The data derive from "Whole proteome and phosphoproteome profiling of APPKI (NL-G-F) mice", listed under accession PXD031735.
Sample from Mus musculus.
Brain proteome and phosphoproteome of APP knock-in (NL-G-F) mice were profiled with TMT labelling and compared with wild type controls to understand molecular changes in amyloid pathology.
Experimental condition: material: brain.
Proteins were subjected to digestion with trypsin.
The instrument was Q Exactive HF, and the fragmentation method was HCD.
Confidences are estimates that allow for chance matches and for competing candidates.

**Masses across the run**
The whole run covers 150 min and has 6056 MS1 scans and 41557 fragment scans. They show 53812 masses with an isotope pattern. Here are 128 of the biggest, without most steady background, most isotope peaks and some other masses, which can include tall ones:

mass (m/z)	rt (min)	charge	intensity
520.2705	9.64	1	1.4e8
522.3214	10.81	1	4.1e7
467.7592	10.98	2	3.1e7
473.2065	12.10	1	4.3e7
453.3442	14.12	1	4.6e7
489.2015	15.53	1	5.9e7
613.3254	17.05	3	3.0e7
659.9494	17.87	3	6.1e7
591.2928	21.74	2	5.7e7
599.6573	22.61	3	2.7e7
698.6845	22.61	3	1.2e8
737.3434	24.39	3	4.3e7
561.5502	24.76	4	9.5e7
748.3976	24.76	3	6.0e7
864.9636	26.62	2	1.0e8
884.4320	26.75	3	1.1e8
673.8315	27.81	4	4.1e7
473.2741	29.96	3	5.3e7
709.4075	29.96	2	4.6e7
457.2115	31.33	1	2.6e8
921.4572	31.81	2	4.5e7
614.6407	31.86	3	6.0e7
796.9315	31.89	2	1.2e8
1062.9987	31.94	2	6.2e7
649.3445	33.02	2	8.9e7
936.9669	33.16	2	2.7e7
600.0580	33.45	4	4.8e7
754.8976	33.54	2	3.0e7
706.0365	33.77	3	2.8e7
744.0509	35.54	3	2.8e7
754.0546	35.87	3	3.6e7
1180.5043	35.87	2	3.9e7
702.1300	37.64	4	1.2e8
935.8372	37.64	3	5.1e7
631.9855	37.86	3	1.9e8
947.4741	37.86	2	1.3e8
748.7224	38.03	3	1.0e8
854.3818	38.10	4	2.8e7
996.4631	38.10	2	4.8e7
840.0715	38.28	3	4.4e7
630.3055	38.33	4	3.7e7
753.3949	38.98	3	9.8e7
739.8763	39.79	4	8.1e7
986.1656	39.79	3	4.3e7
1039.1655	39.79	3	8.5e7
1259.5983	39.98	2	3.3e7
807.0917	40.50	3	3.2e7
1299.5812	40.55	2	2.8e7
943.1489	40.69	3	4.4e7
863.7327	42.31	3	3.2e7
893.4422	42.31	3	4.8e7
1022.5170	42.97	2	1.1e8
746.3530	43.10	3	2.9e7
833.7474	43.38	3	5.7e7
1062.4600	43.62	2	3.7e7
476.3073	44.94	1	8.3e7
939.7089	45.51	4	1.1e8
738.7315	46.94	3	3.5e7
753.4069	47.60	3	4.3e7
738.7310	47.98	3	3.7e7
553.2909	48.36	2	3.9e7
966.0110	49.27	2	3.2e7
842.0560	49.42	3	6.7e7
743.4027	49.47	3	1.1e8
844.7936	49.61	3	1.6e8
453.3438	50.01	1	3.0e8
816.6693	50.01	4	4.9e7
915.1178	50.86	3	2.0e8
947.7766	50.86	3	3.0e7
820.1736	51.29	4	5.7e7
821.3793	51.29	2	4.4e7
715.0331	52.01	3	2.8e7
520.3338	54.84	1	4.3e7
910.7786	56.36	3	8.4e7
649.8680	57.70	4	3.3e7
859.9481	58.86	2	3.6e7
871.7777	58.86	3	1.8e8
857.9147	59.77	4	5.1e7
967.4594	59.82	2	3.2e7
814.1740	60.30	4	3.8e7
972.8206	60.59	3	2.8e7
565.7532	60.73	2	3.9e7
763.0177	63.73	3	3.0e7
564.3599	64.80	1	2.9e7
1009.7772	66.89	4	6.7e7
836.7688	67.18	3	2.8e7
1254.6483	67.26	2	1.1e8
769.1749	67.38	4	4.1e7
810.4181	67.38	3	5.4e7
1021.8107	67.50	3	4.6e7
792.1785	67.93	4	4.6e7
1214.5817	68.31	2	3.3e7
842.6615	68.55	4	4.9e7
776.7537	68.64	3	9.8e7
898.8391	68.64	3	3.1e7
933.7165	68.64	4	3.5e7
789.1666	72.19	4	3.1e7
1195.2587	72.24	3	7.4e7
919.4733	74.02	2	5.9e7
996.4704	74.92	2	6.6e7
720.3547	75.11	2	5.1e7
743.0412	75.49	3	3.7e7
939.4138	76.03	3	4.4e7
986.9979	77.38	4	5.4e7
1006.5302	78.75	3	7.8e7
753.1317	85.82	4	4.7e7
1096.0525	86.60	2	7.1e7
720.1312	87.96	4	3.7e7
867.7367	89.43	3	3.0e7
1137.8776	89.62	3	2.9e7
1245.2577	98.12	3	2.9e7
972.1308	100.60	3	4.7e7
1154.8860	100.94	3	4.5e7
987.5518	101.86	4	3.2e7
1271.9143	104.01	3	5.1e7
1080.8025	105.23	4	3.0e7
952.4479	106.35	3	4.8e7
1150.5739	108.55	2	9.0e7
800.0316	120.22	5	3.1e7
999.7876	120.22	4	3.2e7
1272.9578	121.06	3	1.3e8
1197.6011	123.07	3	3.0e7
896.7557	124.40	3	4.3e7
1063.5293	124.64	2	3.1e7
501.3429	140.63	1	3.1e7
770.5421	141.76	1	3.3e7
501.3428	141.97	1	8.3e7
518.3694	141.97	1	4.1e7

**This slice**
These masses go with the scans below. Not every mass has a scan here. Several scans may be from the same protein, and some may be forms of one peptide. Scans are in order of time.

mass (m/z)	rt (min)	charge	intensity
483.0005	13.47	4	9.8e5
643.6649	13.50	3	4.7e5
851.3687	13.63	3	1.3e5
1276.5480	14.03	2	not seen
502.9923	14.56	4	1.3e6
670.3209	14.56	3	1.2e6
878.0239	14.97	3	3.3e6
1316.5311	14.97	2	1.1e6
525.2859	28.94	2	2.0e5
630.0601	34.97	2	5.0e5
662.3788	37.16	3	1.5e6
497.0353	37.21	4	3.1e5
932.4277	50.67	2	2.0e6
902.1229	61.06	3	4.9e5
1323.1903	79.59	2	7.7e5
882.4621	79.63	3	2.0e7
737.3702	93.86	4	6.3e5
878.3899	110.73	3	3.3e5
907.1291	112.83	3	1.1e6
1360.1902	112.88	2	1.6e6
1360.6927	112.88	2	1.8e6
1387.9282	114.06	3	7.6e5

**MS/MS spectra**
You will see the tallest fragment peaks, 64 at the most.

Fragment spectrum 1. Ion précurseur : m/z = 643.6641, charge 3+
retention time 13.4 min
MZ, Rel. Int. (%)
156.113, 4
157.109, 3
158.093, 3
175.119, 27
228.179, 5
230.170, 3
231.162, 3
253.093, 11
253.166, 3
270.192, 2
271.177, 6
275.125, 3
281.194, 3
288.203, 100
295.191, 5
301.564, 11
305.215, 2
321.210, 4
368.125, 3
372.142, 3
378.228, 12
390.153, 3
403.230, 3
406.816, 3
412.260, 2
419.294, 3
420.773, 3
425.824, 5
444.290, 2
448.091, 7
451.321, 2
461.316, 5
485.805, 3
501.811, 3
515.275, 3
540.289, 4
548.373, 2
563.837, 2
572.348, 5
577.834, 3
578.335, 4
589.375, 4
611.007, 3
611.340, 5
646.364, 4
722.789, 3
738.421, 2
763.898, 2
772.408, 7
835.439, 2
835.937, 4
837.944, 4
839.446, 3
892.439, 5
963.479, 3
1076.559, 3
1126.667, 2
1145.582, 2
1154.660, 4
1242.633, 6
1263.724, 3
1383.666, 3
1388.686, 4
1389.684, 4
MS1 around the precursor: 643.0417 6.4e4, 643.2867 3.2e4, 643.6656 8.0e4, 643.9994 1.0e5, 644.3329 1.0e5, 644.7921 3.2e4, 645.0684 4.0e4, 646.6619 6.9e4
ID: (tmtpro)-RQPS(ph)IASQHHDIR - 99%
Explained peaks:
ion	m/z
y1-H2O	157.109
y1-NH3	158.093
y1	175.119
b1^2	231.162
int HD	253.093
y2-H2O	270.192
y2-NH3	271.177
int HH	275.125
y2	288.203
b2^2	295.191
whole tag	305.215
b4-H3PO4^2	378.228
int HHD	390.153
y3	403.230
b1	461.316
y4	540.289
b2-NH3	572.348
b8-H3PO4^2	577.834
b8-H3PO4^2 13C	578.335
b2	589.375
parent-H3PO4^3	611.007
parent-H3PO4^3 13C	611.340
b9-H3PO4^2	646.364
b11-H3PO4^2	772.408
y7	892.439
y8	963.479
y9	1076.559
y10-H3PO4	1145.582
b8-H3PO4	1154.660
y11-H3PO4	1242.633

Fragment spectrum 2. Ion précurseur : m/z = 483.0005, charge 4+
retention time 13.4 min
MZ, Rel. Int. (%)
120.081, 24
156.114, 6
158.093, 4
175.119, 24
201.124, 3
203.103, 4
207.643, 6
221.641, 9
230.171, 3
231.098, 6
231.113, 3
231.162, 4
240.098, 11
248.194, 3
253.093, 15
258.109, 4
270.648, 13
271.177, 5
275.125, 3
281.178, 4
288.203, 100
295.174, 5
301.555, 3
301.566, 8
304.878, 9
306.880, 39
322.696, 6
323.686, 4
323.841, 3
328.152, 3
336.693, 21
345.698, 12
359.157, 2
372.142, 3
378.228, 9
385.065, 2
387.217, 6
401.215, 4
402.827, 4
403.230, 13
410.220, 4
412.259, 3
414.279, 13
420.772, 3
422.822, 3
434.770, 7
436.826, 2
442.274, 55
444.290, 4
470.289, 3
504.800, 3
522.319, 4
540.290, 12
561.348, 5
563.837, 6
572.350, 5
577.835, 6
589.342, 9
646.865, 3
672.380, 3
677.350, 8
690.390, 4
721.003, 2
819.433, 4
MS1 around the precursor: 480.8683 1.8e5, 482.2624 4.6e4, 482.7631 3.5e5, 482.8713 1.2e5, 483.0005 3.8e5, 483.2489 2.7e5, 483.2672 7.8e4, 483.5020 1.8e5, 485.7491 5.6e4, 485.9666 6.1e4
Same neutral mass as scan 1, in a different charge state and at about the same time. Shared peaks include scan 1's b1^2, y1, y2, y3 and y4.
ID: (tmtpro)-RQPS(ph)IASQHHDIR - 98%
Explained peaks:
ion	m/z
y1-NH3	158.093
y1	175.119
b1^2	231.162
y4^2	270.648
y2-NH3	271.177
y2	288.203
b4-H3PO4^2	378.228
y3	403.230
b5-H3PO4^2	434.770
b6-H3PO4^2	470.289
y4	540.290
b2-NH3	572.350
b8-H3PO4^2	577.835
y5	677.350

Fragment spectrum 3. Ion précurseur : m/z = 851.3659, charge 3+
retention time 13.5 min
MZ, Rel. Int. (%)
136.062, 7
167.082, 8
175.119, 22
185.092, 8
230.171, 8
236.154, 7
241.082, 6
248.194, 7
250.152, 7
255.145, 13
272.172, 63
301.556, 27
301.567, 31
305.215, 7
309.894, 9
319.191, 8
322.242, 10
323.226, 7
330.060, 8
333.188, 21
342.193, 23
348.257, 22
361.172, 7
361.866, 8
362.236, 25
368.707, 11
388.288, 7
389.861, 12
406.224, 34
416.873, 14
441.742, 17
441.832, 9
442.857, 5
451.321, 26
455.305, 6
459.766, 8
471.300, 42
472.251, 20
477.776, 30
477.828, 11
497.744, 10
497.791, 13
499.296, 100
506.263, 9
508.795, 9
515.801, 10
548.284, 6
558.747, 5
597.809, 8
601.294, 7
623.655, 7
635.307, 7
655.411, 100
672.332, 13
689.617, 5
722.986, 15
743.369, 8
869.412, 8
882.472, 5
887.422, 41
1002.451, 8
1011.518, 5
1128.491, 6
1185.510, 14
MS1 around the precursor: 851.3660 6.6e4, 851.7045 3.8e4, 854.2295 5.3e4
ID: (tmtpro)-GHPSAGAEEEGGS(ph)DGSAAEAEPR - 99%
Explained peaks:
ion	m/z
int PS-H2O	167.082
y1	175.119
int PS	185.092
b2^2	250.152
y2-NH3	255.145
y2	272.172
whole tag	305.215
b4-H2O^2	333.188
b4^2	342.193
b1	362.236
b5-H2O^2	368.707
b6^2	406.224
b7^2	441.742
a2	471.300
y4	472.251
b2	499.296
b8^2	506.263
y5	601.294
b10^2	635.307
y6	672.332
y7	743.369
y9-H2O	869.412
b7	882.472
y9	887.422
y10	1002.451
b8	1011.518
y12-H3PO4	1128.491
y13-H3PO4	1185.510

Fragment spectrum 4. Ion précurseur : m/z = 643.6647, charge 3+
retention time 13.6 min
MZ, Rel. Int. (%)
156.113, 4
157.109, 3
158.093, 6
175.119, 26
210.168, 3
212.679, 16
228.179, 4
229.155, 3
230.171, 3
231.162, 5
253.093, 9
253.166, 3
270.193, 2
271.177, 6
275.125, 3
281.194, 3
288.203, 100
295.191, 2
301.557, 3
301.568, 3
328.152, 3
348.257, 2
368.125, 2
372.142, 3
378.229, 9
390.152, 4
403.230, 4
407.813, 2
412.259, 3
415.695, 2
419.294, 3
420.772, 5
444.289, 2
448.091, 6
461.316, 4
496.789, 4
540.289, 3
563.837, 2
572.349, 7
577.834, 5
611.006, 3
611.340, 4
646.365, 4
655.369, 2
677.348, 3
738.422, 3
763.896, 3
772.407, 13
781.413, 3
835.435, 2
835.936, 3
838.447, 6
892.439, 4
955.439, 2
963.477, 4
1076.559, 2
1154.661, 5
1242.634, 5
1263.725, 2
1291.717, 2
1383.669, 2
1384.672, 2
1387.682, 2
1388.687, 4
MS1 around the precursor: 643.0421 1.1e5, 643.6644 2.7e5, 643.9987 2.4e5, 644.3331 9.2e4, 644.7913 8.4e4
Same neutral mass as scan 2, at another charge and at about the same time. Recurring here: scan 2's b1^2, y1, y2, y3, y4 and y5.
ID: (tmtpro)-RQPS(ph)IASQHHDIR - 99%
Explained peaks:
ion	m/z
y1-H2O	157.109
y1-NH3	158.093
y1	175.119
b1^2	231.162
int HD	253.093
y2-H2O	270.193
y2-NH3	271.177
int HH	275.125
y2	288.203
b2^2	295.191
b4-H3PO4^2	378.229
int HHD	390.152
y3	403.230
b1	461.316
y4	540.289
b2-NH3	572.349
b8-H3PO4^2	577.834
parent-H3PO4^3	611.006
parent-H3PO4^3 13C	611.340
b9-H3PO4^2	646.365
y5	677.348
b11-H3PO4^2	772.407
y7	892.439
y8	963.477
y9	1076.559
b8-H3PO4	1154.661
y11-H3PO4	1242.634
b9-H3PO4	1291.717

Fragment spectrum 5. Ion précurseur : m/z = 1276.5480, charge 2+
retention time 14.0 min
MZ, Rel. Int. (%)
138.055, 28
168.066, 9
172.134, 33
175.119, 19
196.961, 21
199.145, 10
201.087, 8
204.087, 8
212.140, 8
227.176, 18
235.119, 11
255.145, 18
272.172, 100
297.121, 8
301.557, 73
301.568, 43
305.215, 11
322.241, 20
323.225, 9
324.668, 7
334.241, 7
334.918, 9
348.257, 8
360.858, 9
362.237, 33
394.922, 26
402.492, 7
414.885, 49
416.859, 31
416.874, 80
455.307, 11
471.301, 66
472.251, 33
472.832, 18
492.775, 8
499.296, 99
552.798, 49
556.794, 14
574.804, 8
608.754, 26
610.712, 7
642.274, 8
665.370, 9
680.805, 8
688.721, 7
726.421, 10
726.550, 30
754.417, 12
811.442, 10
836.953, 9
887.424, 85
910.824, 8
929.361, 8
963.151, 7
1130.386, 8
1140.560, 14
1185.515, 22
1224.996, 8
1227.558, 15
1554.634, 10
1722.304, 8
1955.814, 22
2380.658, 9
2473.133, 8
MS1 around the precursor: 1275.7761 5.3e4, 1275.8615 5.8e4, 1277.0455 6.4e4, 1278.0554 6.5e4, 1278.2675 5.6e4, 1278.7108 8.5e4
Same neutral mass as scan 3, at another charge. Shared peaks include scan 3's b1, b2, y1, y2, y4 and y9.
ID: (tmtpro)-GHPSAGAEEEGGS(ph)DGSAAEAEPR - 90%
Explained peaks:
ion	m/z
y1	175.119
int AE	201.087
int HP	235.119
y2-NH3	255.145
y2	272.172
whole tag	305.215
a1	334.241
b1	362.237
a2	471.301
y4	472.251
b2	499.296
b4-H2O	665.370
a5	726.421
b5	754.417
b6	811.442
y9	887.424
b9	1140.560
y13-H3PO4	1185.515
parent-H3PO4^2	1227.558
y21-H3PO4	1955.814

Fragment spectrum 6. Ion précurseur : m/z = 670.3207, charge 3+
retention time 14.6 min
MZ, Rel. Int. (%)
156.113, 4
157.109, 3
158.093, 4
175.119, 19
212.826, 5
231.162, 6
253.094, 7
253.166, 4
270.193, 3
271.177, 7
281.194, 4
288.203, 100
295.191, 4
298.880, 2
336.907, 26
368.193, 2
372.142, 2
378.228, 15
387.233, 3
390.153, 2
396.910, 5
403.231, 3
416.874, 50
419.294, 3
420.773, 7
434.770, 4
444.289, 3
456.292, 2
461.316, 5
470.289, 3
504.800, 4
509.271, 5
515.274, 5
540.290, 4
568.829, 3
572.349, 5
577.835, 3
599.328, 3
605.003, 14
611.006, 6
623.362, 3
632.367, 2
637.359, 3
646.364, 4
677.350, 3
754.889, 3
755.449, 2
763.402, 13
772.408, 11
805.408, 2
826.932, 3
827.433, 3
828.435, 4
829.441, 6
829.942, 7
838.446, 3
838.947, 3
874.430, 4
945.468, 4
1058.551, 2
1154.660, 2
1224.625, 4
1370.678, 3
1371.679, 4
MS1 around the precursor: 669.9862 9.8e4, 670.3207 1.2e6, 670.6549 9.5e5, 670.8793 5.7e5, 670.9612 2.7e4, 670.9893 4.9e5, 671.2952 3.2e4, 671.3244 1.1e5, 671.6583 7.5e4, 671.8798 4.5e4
Relative to scan 2, this peptide measures about 79.97 Da heavier. Recurring here: that scan's b1^2, y1, y2, y3, y4 and y5.
ID: (tmtpro)-RQPS(ph)IAS(ph)QHHDIR - 99%
Explained peaks:
ion	m/z
y1-H2O	157.109
y1-NH3	158.093
y1	175.119
b1^2	231.162
int HD	253.094
y2-H2O	270.193
y2-NH3	271.177
y2	288.203
b2^2	295.191
b4-H3PO4^2	378.228
int HHD	390.153
y3	403.231
b5-H3PO4^2	434.770
b1	461.316
b6-H3PO4^2	470.289
y4	540.290
b2-NH3	572.349
y5	677.350
b4-H3PO4	755.449
y6	805.408
y7-H3PO4	874.430
y8-H3PO4	945.468
y9-H3PO4	1058.551
b9-H3PO4	1371.679

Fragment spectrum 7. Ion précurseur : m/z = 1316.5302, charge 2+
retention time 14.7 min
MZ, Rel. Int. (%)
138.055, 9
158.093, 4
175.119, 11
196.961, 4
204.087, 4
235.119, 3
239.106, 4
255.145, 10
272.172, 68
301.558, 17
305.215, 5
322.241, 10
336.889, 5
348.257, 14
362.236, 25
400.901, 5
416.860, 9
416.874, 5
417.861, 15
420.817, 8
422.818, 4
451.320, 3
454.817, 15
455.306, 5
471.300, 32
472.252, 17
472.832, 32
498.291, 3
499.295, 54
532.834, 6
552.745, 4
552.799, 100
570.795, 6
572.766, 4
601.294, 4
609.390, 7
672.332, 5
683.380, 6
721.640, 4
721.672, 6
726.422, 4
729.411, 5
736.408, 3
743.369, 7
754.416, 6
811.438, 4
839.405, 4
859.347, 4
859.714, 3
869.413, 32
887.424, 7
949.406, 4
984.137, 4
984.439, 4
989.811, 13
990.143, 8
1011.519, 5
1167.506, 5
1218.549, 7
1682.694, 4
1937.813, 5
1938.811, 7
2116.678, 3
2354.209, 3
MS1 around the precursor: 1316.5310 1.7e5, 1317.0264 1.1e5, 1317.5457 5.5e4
Compared with scan 5, this peptide measures about 79.96 Da heavier. Recurring here: that scan's b1, b2, b5, b6, y1, y2 and y4.
ID: (tmtpro)-GHPSAGAEEEGGS(ph)DGS(ph)AAEAEPR - 99%
Explained peaks:
ion	m/z
y1-NH3	158.093
y1	175.119
int HP	235.119
y2-NH3	255.145
y2	272.172
whole tag	305.215
b1	362.236
a2	471.300
y4	472.252
b2	499.295
y5	601.294
y6	672.332
b4	683.380
a5	726.422
b5-H2O	736.408
y7	743.369
b5	754.416
b6	811.438
y9-H3PO4	869.413
y10-H3PO4	984.439
b8	1011.519

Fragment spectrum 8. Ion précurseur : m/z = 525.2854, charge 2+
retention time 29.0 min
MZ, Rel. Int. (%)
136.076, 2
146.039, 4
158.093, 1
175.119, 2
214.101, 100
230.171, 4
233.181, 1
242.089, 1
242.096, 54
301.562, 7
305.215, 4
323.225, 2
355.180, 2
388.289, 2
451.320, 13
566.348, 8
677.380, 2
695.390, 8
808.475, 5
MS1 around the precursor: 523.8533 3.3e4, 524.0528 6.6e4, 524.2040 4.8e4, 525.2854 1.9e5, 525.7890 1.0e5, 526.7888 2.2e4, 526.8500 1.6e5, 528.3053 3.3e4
ID: no confident match

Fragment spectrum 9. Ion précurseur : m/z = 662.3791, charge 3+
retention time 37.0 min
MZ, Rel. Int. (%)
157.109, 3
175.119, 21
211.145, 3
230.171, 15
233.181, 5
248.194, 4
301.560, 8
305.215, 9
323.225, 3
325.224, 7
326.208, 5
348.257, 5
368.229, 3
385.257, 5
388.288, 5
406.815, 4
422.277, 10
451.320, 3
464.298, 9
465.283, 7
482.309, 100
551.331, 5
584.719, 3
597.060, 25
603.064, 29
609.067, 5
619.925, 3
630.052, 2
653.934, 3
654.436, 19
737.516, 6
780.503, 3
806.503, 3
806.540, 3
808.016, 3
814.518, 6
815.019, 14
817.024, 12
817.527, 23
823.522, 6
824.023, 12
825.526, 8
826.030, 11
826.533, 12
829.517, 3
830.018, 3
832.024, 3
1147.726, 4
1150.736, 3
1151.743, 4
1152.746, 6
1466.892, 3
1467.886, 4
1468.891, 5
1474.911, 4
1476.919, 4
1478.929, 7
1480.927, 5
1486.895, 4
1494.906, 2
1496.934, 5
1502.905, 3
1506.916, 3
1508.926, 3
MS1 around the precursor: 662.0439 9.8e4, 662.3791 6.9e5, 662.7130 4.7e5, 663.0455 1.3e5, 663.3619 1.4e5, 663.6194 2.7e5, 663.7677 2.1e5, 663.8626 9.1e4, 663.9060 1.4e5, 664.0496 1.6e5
ID: (tmtpro)-K(tmtpro)S(ph)K(tmtpro)S(ph)PPLR - 99%
Explained peaks:
ion	m/z
y1-H2O	157.109
y1	175.119
whole tag	305.215
y3-NH3	368.229
y3	385.257
y4-H2O	464.298
y4-NH3	465.283
y4	482.309
y5-H3PO4	551.331
b3-H3PO4^2	619.925
b1	737.516
b2-H3PO4	806.540
b5-H3PO4	1502.905

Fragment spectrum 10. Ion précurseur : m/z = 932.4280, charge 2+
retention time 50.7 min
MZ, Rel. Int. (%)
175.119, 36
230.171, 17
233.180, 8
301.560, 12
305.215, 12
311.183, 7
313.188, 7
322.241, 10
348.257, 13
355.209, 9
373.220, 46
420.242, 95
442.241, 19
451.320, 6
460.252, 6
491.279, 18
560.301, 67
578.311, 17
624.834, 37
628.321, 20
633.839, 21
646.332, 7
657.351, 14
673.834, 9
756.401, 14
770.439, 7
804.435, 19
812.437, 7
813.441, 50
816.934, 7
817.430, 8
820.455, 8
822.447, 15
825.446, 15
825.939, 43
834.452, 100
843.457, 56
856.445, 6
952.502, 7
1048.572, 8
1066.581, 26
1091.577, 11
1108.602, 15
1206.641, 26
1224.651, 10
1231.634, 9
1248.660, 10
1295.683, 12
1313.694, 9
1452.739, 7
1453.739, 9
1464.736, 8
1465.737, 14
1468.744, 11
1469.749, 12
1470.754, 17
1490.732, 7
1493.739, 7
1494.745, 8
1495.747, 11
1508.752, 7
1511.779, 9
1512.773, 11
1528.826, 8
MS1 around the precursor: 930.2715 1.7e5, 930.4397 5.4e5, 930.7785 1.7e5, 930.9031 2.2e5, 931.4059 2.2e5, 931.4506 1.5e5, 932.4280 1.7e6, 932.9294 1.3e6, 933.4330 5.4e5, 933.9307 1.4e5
ID: (tmtpro)-DAS(ph)PINRWS(ph)PTR - 85% or (tmtpro)-DAS(ph)PINRWSPT(ph)R - 15%
The site of the modification is ambiguous.
Explained peaks (top candidate):
ion	m/z
y1	175.119
whole tag	305.215
y3-H2O	355.209
y3	373.220
b1	420.242
y4-H3PO4	442.241
b2	491.279
b3-H3PO4	560.301
y5-H3PO4	628.321
b4-H3PO4	657.351
y11-H3PO4^2	673.834
b5-H3PO4	770.439
y9-H3PO4	1108.602
b10-H3PO4	1490.732

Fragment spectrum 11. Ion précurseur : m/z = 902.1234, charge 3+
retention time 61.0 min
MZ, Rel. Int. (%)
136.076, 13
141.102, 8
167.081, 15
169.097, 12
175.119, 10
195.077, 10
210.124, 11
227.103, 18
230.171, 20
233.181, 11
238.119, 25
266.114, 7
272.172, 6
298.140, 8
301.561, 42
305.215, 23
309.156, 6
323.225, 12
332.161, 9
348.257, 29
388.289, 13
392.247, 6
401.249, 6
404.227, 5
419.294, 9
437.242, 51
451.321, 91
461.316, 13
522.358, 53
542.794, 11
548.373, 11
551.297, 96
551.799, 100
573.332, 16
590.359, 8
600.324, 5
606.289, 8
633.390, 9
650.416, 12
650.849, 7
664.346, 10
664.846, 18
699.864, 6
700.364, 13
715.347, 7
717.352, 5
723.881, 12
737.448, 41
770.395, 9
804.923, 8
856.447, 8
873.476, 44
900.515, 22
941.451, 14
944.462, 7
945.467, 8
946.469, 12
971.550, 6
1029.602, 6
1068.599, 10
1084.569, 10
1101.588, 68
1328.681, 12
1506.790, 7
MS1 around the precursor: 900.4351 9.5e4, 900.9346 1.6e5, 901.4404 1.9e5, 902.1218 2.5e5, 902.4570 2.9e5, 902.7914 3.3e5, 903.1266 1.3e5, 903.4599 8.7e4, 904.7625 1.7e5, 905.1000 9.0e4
ID: (tmtpro)-REPADLDPEAAS(ph)PAYSQAK(tmtpro) - 99%
Explained peaks:
ion	m/z
imm Y	136.076
int PA-CO	141.102
int PA	169.097
int EP	227.103
int EPA	298.140
whole tag	305.215
int PAY	332.161
b5^2	437.242
y1	451.321
b1	461.316
y2	522.358
b7^2	551.297
b7^2 13C	551.799
b2-NH3	573.332
b2	590.359
y3-NH3	633.390
y3	650.416
b9^2	664.346
b10^2	699.864
y4	737.448
b5-NH3	856.447
b5	873.476
y5	900.515
y6	971.550
y7	1068.599
b7-NH3	1084.569
b7	1101.588

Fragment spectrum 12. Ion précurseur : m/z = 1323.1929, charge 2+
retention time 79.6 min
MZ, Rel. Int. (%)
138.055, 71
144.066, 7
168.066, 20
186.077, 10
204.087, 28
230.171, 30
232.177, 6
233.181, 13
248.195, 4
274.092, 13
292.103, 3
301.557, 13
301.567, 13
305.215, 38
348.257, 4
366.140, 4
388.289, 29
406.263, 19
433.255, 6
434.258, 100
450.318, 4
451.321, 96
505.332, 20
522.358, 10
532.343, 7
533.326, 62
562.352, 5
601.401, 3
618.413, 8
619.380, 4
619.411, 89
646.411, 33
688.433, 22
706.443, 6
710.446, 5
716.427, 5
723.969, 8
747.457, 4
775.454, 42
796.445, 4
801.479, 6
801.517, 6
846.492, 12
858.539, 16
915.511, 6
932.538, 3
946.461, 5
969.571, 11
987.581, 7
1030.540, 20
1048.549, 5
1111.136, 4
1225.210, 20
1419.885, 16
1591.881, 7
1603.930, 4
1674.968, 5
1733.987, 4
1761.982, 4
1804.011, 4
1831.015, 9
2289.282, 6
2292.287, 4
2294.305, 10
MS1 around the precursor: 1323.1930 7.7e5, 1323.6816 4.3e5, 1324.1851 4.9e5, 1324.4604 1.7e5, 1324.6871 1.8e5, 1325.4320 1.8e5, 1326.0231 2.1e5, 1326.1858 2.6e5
ID: (tmtpro)-EVIEAS(ph)DK(tmtpro)EGLS(ph)PAK(tmtpro) - 99%
Explained peaks:
ion	m/z
whole tag	305.215
a1	406.263
b1	434.258
y1	451.321
a2	505.332
y2	522.358
b2	533.326
int K(tmtpro)E	562.352
y3-H2O	601.401
a3	618.413
y3	619.411
b3	646.411
y4-H3PO4	688.433
y8-H3PO4^2	710.446
a4	747.457
b4	775.454
b9-H3PO4^2	796.445
y5-H3PO4	801.517
b5	846.492
y6-H3PO4	858.539
b6-H3PO4	915.511
y7-H3PO4	987.581
b7-H3PO4	1030.540
y8-H3PO4	1419.885
b9-H3PO4	1591.881
b11-H3PO4	1761.982

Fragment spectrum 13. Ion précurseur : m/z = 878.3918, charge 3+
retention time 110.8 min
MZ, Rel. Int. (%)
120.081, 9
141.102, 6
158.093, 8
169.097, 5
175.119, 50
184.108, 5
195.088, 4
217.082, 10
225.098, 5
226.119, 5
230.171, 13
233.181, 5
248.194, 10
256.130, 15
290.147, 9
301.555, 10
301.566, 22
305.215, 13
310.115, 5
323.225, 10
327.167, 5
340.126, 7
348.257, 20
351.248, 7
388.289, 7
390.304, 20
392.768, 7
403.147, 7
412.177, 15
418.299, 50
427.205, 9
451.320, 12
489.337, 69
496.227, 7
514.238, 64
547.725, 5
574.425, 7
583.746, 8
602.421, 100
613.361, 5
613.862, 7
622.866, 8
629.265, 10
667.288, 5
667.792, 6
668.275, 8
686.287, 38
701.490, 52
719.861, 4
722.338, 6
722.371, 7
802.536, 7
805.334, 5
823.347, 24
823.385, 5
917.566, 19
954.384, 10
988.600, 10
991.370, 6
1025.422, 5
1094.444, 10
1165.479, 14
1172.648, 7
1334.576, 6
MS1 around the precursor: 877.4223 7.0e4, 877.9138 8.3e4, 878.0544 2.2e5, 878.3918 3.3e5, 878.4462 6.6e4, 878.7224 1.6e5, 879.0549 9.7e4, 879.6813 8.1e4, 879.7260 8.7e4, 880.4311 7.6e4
ID: (tmtpro)-LALVTDADS(ph)VAS(ph)AMHGDSHDR isolated at M+1 - 99%
Explained peaks:
ion	m/z
y1-NH3	158.093
y1	175.119
int HG	195.088
int TD	217.082
int SH	225.098
y2	290.147
whole tag	305.215
int HGD	310.115
int DSH	340.126
a1	390.304
int TDAD	403.147
y7^2	412.177
b1	418.299
y3	427.205
b2	489.337
y4-H2O	496.227
y4	514.238
y10-H3PO4^2	547.725
a3	574.425
b3	602.421
y5	629.265
y6-H2O	668.275
y6	686.287
b4	701.490
b5	802.536
y7-H2O	805.334
y7	823.347
b6	917.566
y8	954.384
b7	988.600
y9	1025.422
y10-H3PO4	1094.444
y11-H3PO4	1165.479
b9-H3PO4	1172.648

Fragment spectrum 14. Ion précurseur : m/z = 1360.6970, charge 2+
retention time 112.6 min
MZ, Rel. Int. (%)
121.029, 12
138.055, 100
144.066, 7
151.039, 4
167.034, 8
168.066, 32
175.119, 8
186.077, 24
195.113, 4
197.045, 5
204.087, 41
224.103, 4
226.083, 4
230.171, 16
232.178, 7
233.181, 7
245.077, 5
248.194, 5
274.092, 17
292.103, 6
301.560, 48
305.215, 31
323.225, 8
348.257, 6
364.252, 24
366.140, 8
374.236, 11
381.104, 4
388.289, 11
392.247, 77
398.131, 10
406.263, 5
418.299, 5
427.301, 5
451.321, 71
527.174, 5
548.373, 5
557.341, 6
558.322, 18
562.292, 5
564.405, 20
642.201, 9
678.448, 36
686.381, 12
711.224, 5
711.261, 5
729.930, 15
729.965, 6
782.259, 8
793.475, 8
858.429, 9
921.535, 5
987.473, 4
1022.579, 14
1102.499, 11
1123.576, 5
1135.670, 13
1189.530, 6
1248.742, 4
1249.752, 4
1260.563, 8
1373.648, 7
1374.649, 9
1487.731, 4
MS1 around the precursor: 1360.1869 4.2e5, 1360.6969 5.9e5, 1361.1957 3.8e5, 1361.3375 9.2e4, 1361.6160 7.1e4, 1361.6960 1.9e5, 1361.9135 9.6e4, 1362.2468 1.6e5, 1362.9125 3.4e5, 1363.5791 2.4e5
ID: (tmtpro)-SPS(ph)QGDEDSALILTQDNLK(tmtpro) isolated at M+1 - 85% or (tmtpro)-S(ph)PSQGDEDSALILTQDNLK(tmtpro) isolated at M+1 - 15%
The site of the modification is ambiguous.
Explained peaks (top candidate):
ion	m/z
whole tag	305.215
a1	364.252
b1	392.247
y1	451.321
b3-H3PO4	558.322
y2	564.405
y3	678.448
b4-H3PO4	686.381
y4	793.475
b6-H3PO4	858.429
y5	921.535
b7-H3PO4	987.473
y6	1022.579
b8-H3PO4	1102.499
y7	1135.670
b9-H3PO4	1189.530
y8	1248.742
y8 13C	1249.752
b10-H3PO4	1260.563
b11-H3PO4	1373.648
b11-H3PO4 13C	1374.649

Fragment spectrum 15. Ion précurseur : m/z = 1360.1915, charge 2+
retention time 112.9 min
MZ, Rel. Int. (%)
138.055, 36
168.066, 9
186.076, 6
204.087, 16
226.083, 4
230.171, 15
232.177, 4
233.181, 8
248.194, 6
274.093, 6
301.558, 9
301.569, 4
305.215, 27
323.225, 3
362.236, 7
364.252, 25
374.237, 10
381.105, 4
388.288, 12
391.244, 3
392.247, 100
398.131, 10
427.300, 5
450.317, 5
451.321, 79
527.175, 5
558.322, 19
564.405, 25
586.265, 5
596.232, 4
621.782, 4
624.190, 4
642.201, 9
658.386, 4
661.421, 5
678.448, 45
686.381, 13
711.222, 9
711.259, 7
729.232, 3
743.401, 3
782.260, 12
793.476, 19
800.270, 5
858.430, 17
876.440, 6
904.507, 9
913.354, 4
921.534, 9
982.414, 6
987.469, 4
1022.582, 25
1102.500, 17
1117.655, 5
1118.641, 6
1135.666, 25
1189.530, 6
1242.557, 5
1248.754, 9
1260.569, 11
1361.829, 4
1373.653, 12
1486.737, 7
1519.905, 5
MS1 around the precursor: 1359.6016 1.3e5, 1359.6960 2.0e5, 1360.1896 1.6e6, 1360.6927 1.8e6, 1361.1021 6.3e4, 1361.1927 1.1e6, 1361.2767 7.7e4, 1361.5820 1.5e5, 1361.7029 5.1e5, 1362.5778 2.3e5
ID: (tmtpro)-SPS(ph)QGDEDSALILTQDNLK(tmtpro) - 90% or (tmtpro)-S(ph)PSQGDEDSALILTQDNLK(tmtpro) - 10%
The site of the modification is ambiguous.
Explained peaks (top candidate):
ion	m/z
whole tag	305.215
a1	364.252
b1	392.247
y1	451.321
b3-H3PO4	558.322
y2	564.405
y3-NH3	661.421
y3	678.448
b4-H3PO4	686.381
b5-H3PO4	743.401
y4	793.476
b6-H3PO4	858.430
y5-NH3	904.507
y5	921.534
b7-H3PO4	987.469
y6	1022.582
b8-H3PO4	1102.500
y7-H2O	1117.655
y7-NH3	1118.641
y7	1135.666
b9-H3PO4	1189.530
y8	1248.754
b10-H3PO4	1260.569
y9	1361.829
b11-H3PO4	1373.653
b12-H3PO4	1486.737
y11	1519.905

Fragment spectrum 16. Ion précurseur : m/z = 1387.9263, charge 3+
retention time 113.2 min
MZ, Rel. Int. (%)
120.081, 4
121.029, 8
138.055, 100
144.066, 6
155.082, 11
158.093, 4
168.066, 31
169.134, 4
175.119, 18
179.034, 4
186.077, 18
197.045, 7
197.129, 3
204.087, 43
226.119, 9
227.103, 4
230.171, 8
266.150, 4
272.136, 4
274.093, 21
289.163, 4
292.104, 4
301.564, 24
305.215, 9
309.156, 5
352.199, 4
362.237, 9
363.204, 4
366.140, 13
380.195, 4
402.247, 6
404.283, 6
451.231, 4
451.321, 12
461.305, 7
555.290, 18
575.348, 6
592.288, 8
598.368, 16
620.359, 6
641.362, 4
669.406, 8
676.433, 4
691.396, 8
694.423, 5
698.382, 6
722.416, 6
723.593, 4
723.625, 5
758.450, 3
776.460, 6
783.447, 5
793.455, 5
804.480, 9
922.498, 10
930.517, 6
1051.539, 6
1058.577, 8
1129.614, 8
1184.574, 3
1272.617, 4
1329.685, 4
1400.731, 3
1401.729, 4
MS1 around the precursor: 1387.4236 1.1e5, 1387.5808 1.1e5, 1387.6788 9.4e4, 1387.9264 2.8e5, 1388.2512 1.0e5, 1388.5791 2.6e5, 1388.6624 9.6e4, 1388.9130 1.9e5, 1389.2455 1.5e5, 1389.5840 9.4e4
ID: (tmtpro)-VTDALPEPEPAGAM(ox)AAS(ph)EEGEEEEDEEDLEAMQSR - 50% or (tmtpro)-VTDALPEPEPAGAM(ox)AASEEGEEEEDEEDLEAMQS(ph)R - 5%
The site of the modification is ambiguous.
Explained peaks (top candidate):
ion	m/z
y1-NH3	158.093
y1	175.119
whole tag	305.215
b1	404.283
y5	592.288
b3	620.359
b4	691.396
b5	804.480

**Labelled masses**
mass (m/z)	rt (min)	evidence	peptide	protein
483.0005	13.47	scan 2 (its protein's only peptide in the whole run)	(tmtpro)-RQPS(ph)IASQHHDIR	Atp2b1 (rests on one peptide)
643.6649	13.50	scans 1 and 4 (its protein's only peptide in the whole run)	(tmtpro)-RQPS(ph)IASQHHDIR	Atp2b1 (rests on one peptide)
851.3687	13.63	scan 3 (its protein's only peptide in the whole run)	(tmtpro)-GHPSAGAEEEGGS(ph)DGSAAEAEPR	Eif3b (rests on one peptide)
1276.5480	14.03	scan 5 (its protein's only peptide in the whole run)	(tmtpro)-GHPSAGAEEEGGS(ph)DGSAAEAEPR	Eif3b (rests on one peptide)
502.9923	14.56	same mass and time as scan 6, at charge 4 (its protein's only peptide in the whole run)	(tmtpro)-RQPS(ph)IAS(ph)QHHDIR	Atp2b1 (rests on one peptide)
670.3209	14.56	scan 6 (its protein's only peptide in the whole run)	(tmtpro)-RQPS(ph)IAS(ph)QHHDIR	Atp2b1 (rests on one peptide)
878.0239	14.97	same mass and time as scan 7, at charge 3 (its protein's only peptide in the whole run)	(tmtpro)-GHPSAGAEEEGGS(ph)DGS(ph)AAEAEPR	Eif3b (rests on one peptide)
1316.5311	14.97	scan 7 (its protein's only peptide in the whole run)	(tmtpro)-GHPSAGAEEEGGS(ph)DGS(ph)AAEAEPR	Eif3b (rests on one peptide)
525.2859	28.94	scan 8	not assigned	-
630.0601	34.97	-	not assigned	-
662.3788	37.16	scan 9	(tmtpro)-K(tmtpro)S(ph)K(tmtpro)S(ph)PPLR	Prp4k
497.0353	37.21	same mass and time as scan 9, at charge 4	(tmtpro)-K(tmtpro)S(ph)K(tmtpro)S(ph)PPLR	Prp4k
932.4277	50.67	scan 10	(tmtpro)-DAS(ph)PINRWS(ph)PTR (site uncertain)	Prp4k
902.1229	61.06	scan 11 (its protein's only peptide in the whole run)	(tmtpro)-REPADLDPEAAS(ph)PAYSQAK(tmtpro)	Myo18a (rests on one peptide)
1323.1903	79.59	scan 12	(tmtpro)-EVIEAS(ph)DK(tmtpro)EGLS(ph)PAK(tmtpro)	Prp4k
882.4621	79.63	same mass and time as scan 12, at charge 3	(tmtpro)-EVIEAS(ph)DK(tmtpro)EGLS(ph)PAK(tmtpro)	Prp4k
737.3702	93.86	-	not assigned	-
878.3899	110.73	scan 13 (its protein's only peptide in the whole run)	(tmtpro)-LALVTDADS(ph)VAS(ph)AMHGDSHDR isolated at M+1	Tmem63b (rests on one peptide)
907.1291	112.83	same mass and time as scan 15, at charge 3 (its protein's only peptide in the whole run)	(tmtpro)-SPS(ph)QGDEDSALILTQDNLK(tmtpro) (site uncertain)	Mtmr7 (rests on one peptide)
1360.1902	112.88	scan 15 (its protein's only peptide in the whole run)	(tmtpro)-SPS(ph)QGDEDSALILTQDNLK(tmtpro) (site uncertain)	Mtmr7 (rests on one peptide)
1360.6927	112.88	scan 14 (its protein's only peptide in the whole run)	(tmtpro)-SPS(ph)QGDEDSALILTQDNLK(tmtpro) isolated at M+1 (site uncertain)	Mtmr7 (rests on one peptide)
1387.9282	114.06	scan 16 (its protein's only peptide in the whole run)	(tmtpro)-VTDALPEPEPAGAM(ox)AAS(ph)EEGEEEEDEEDLEAMQSR (only a guess)	Chmp3, if the peptide is right (rests on one peptide)

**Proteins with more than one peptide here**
- Scans 9, 10 and 12: 3 peptides of Serine/threonine-protein kinase PRP4 homolog (Prp4k, Q61136). These scans cover residues 83-97, 239-246 and 429-440 of its 1007 residues.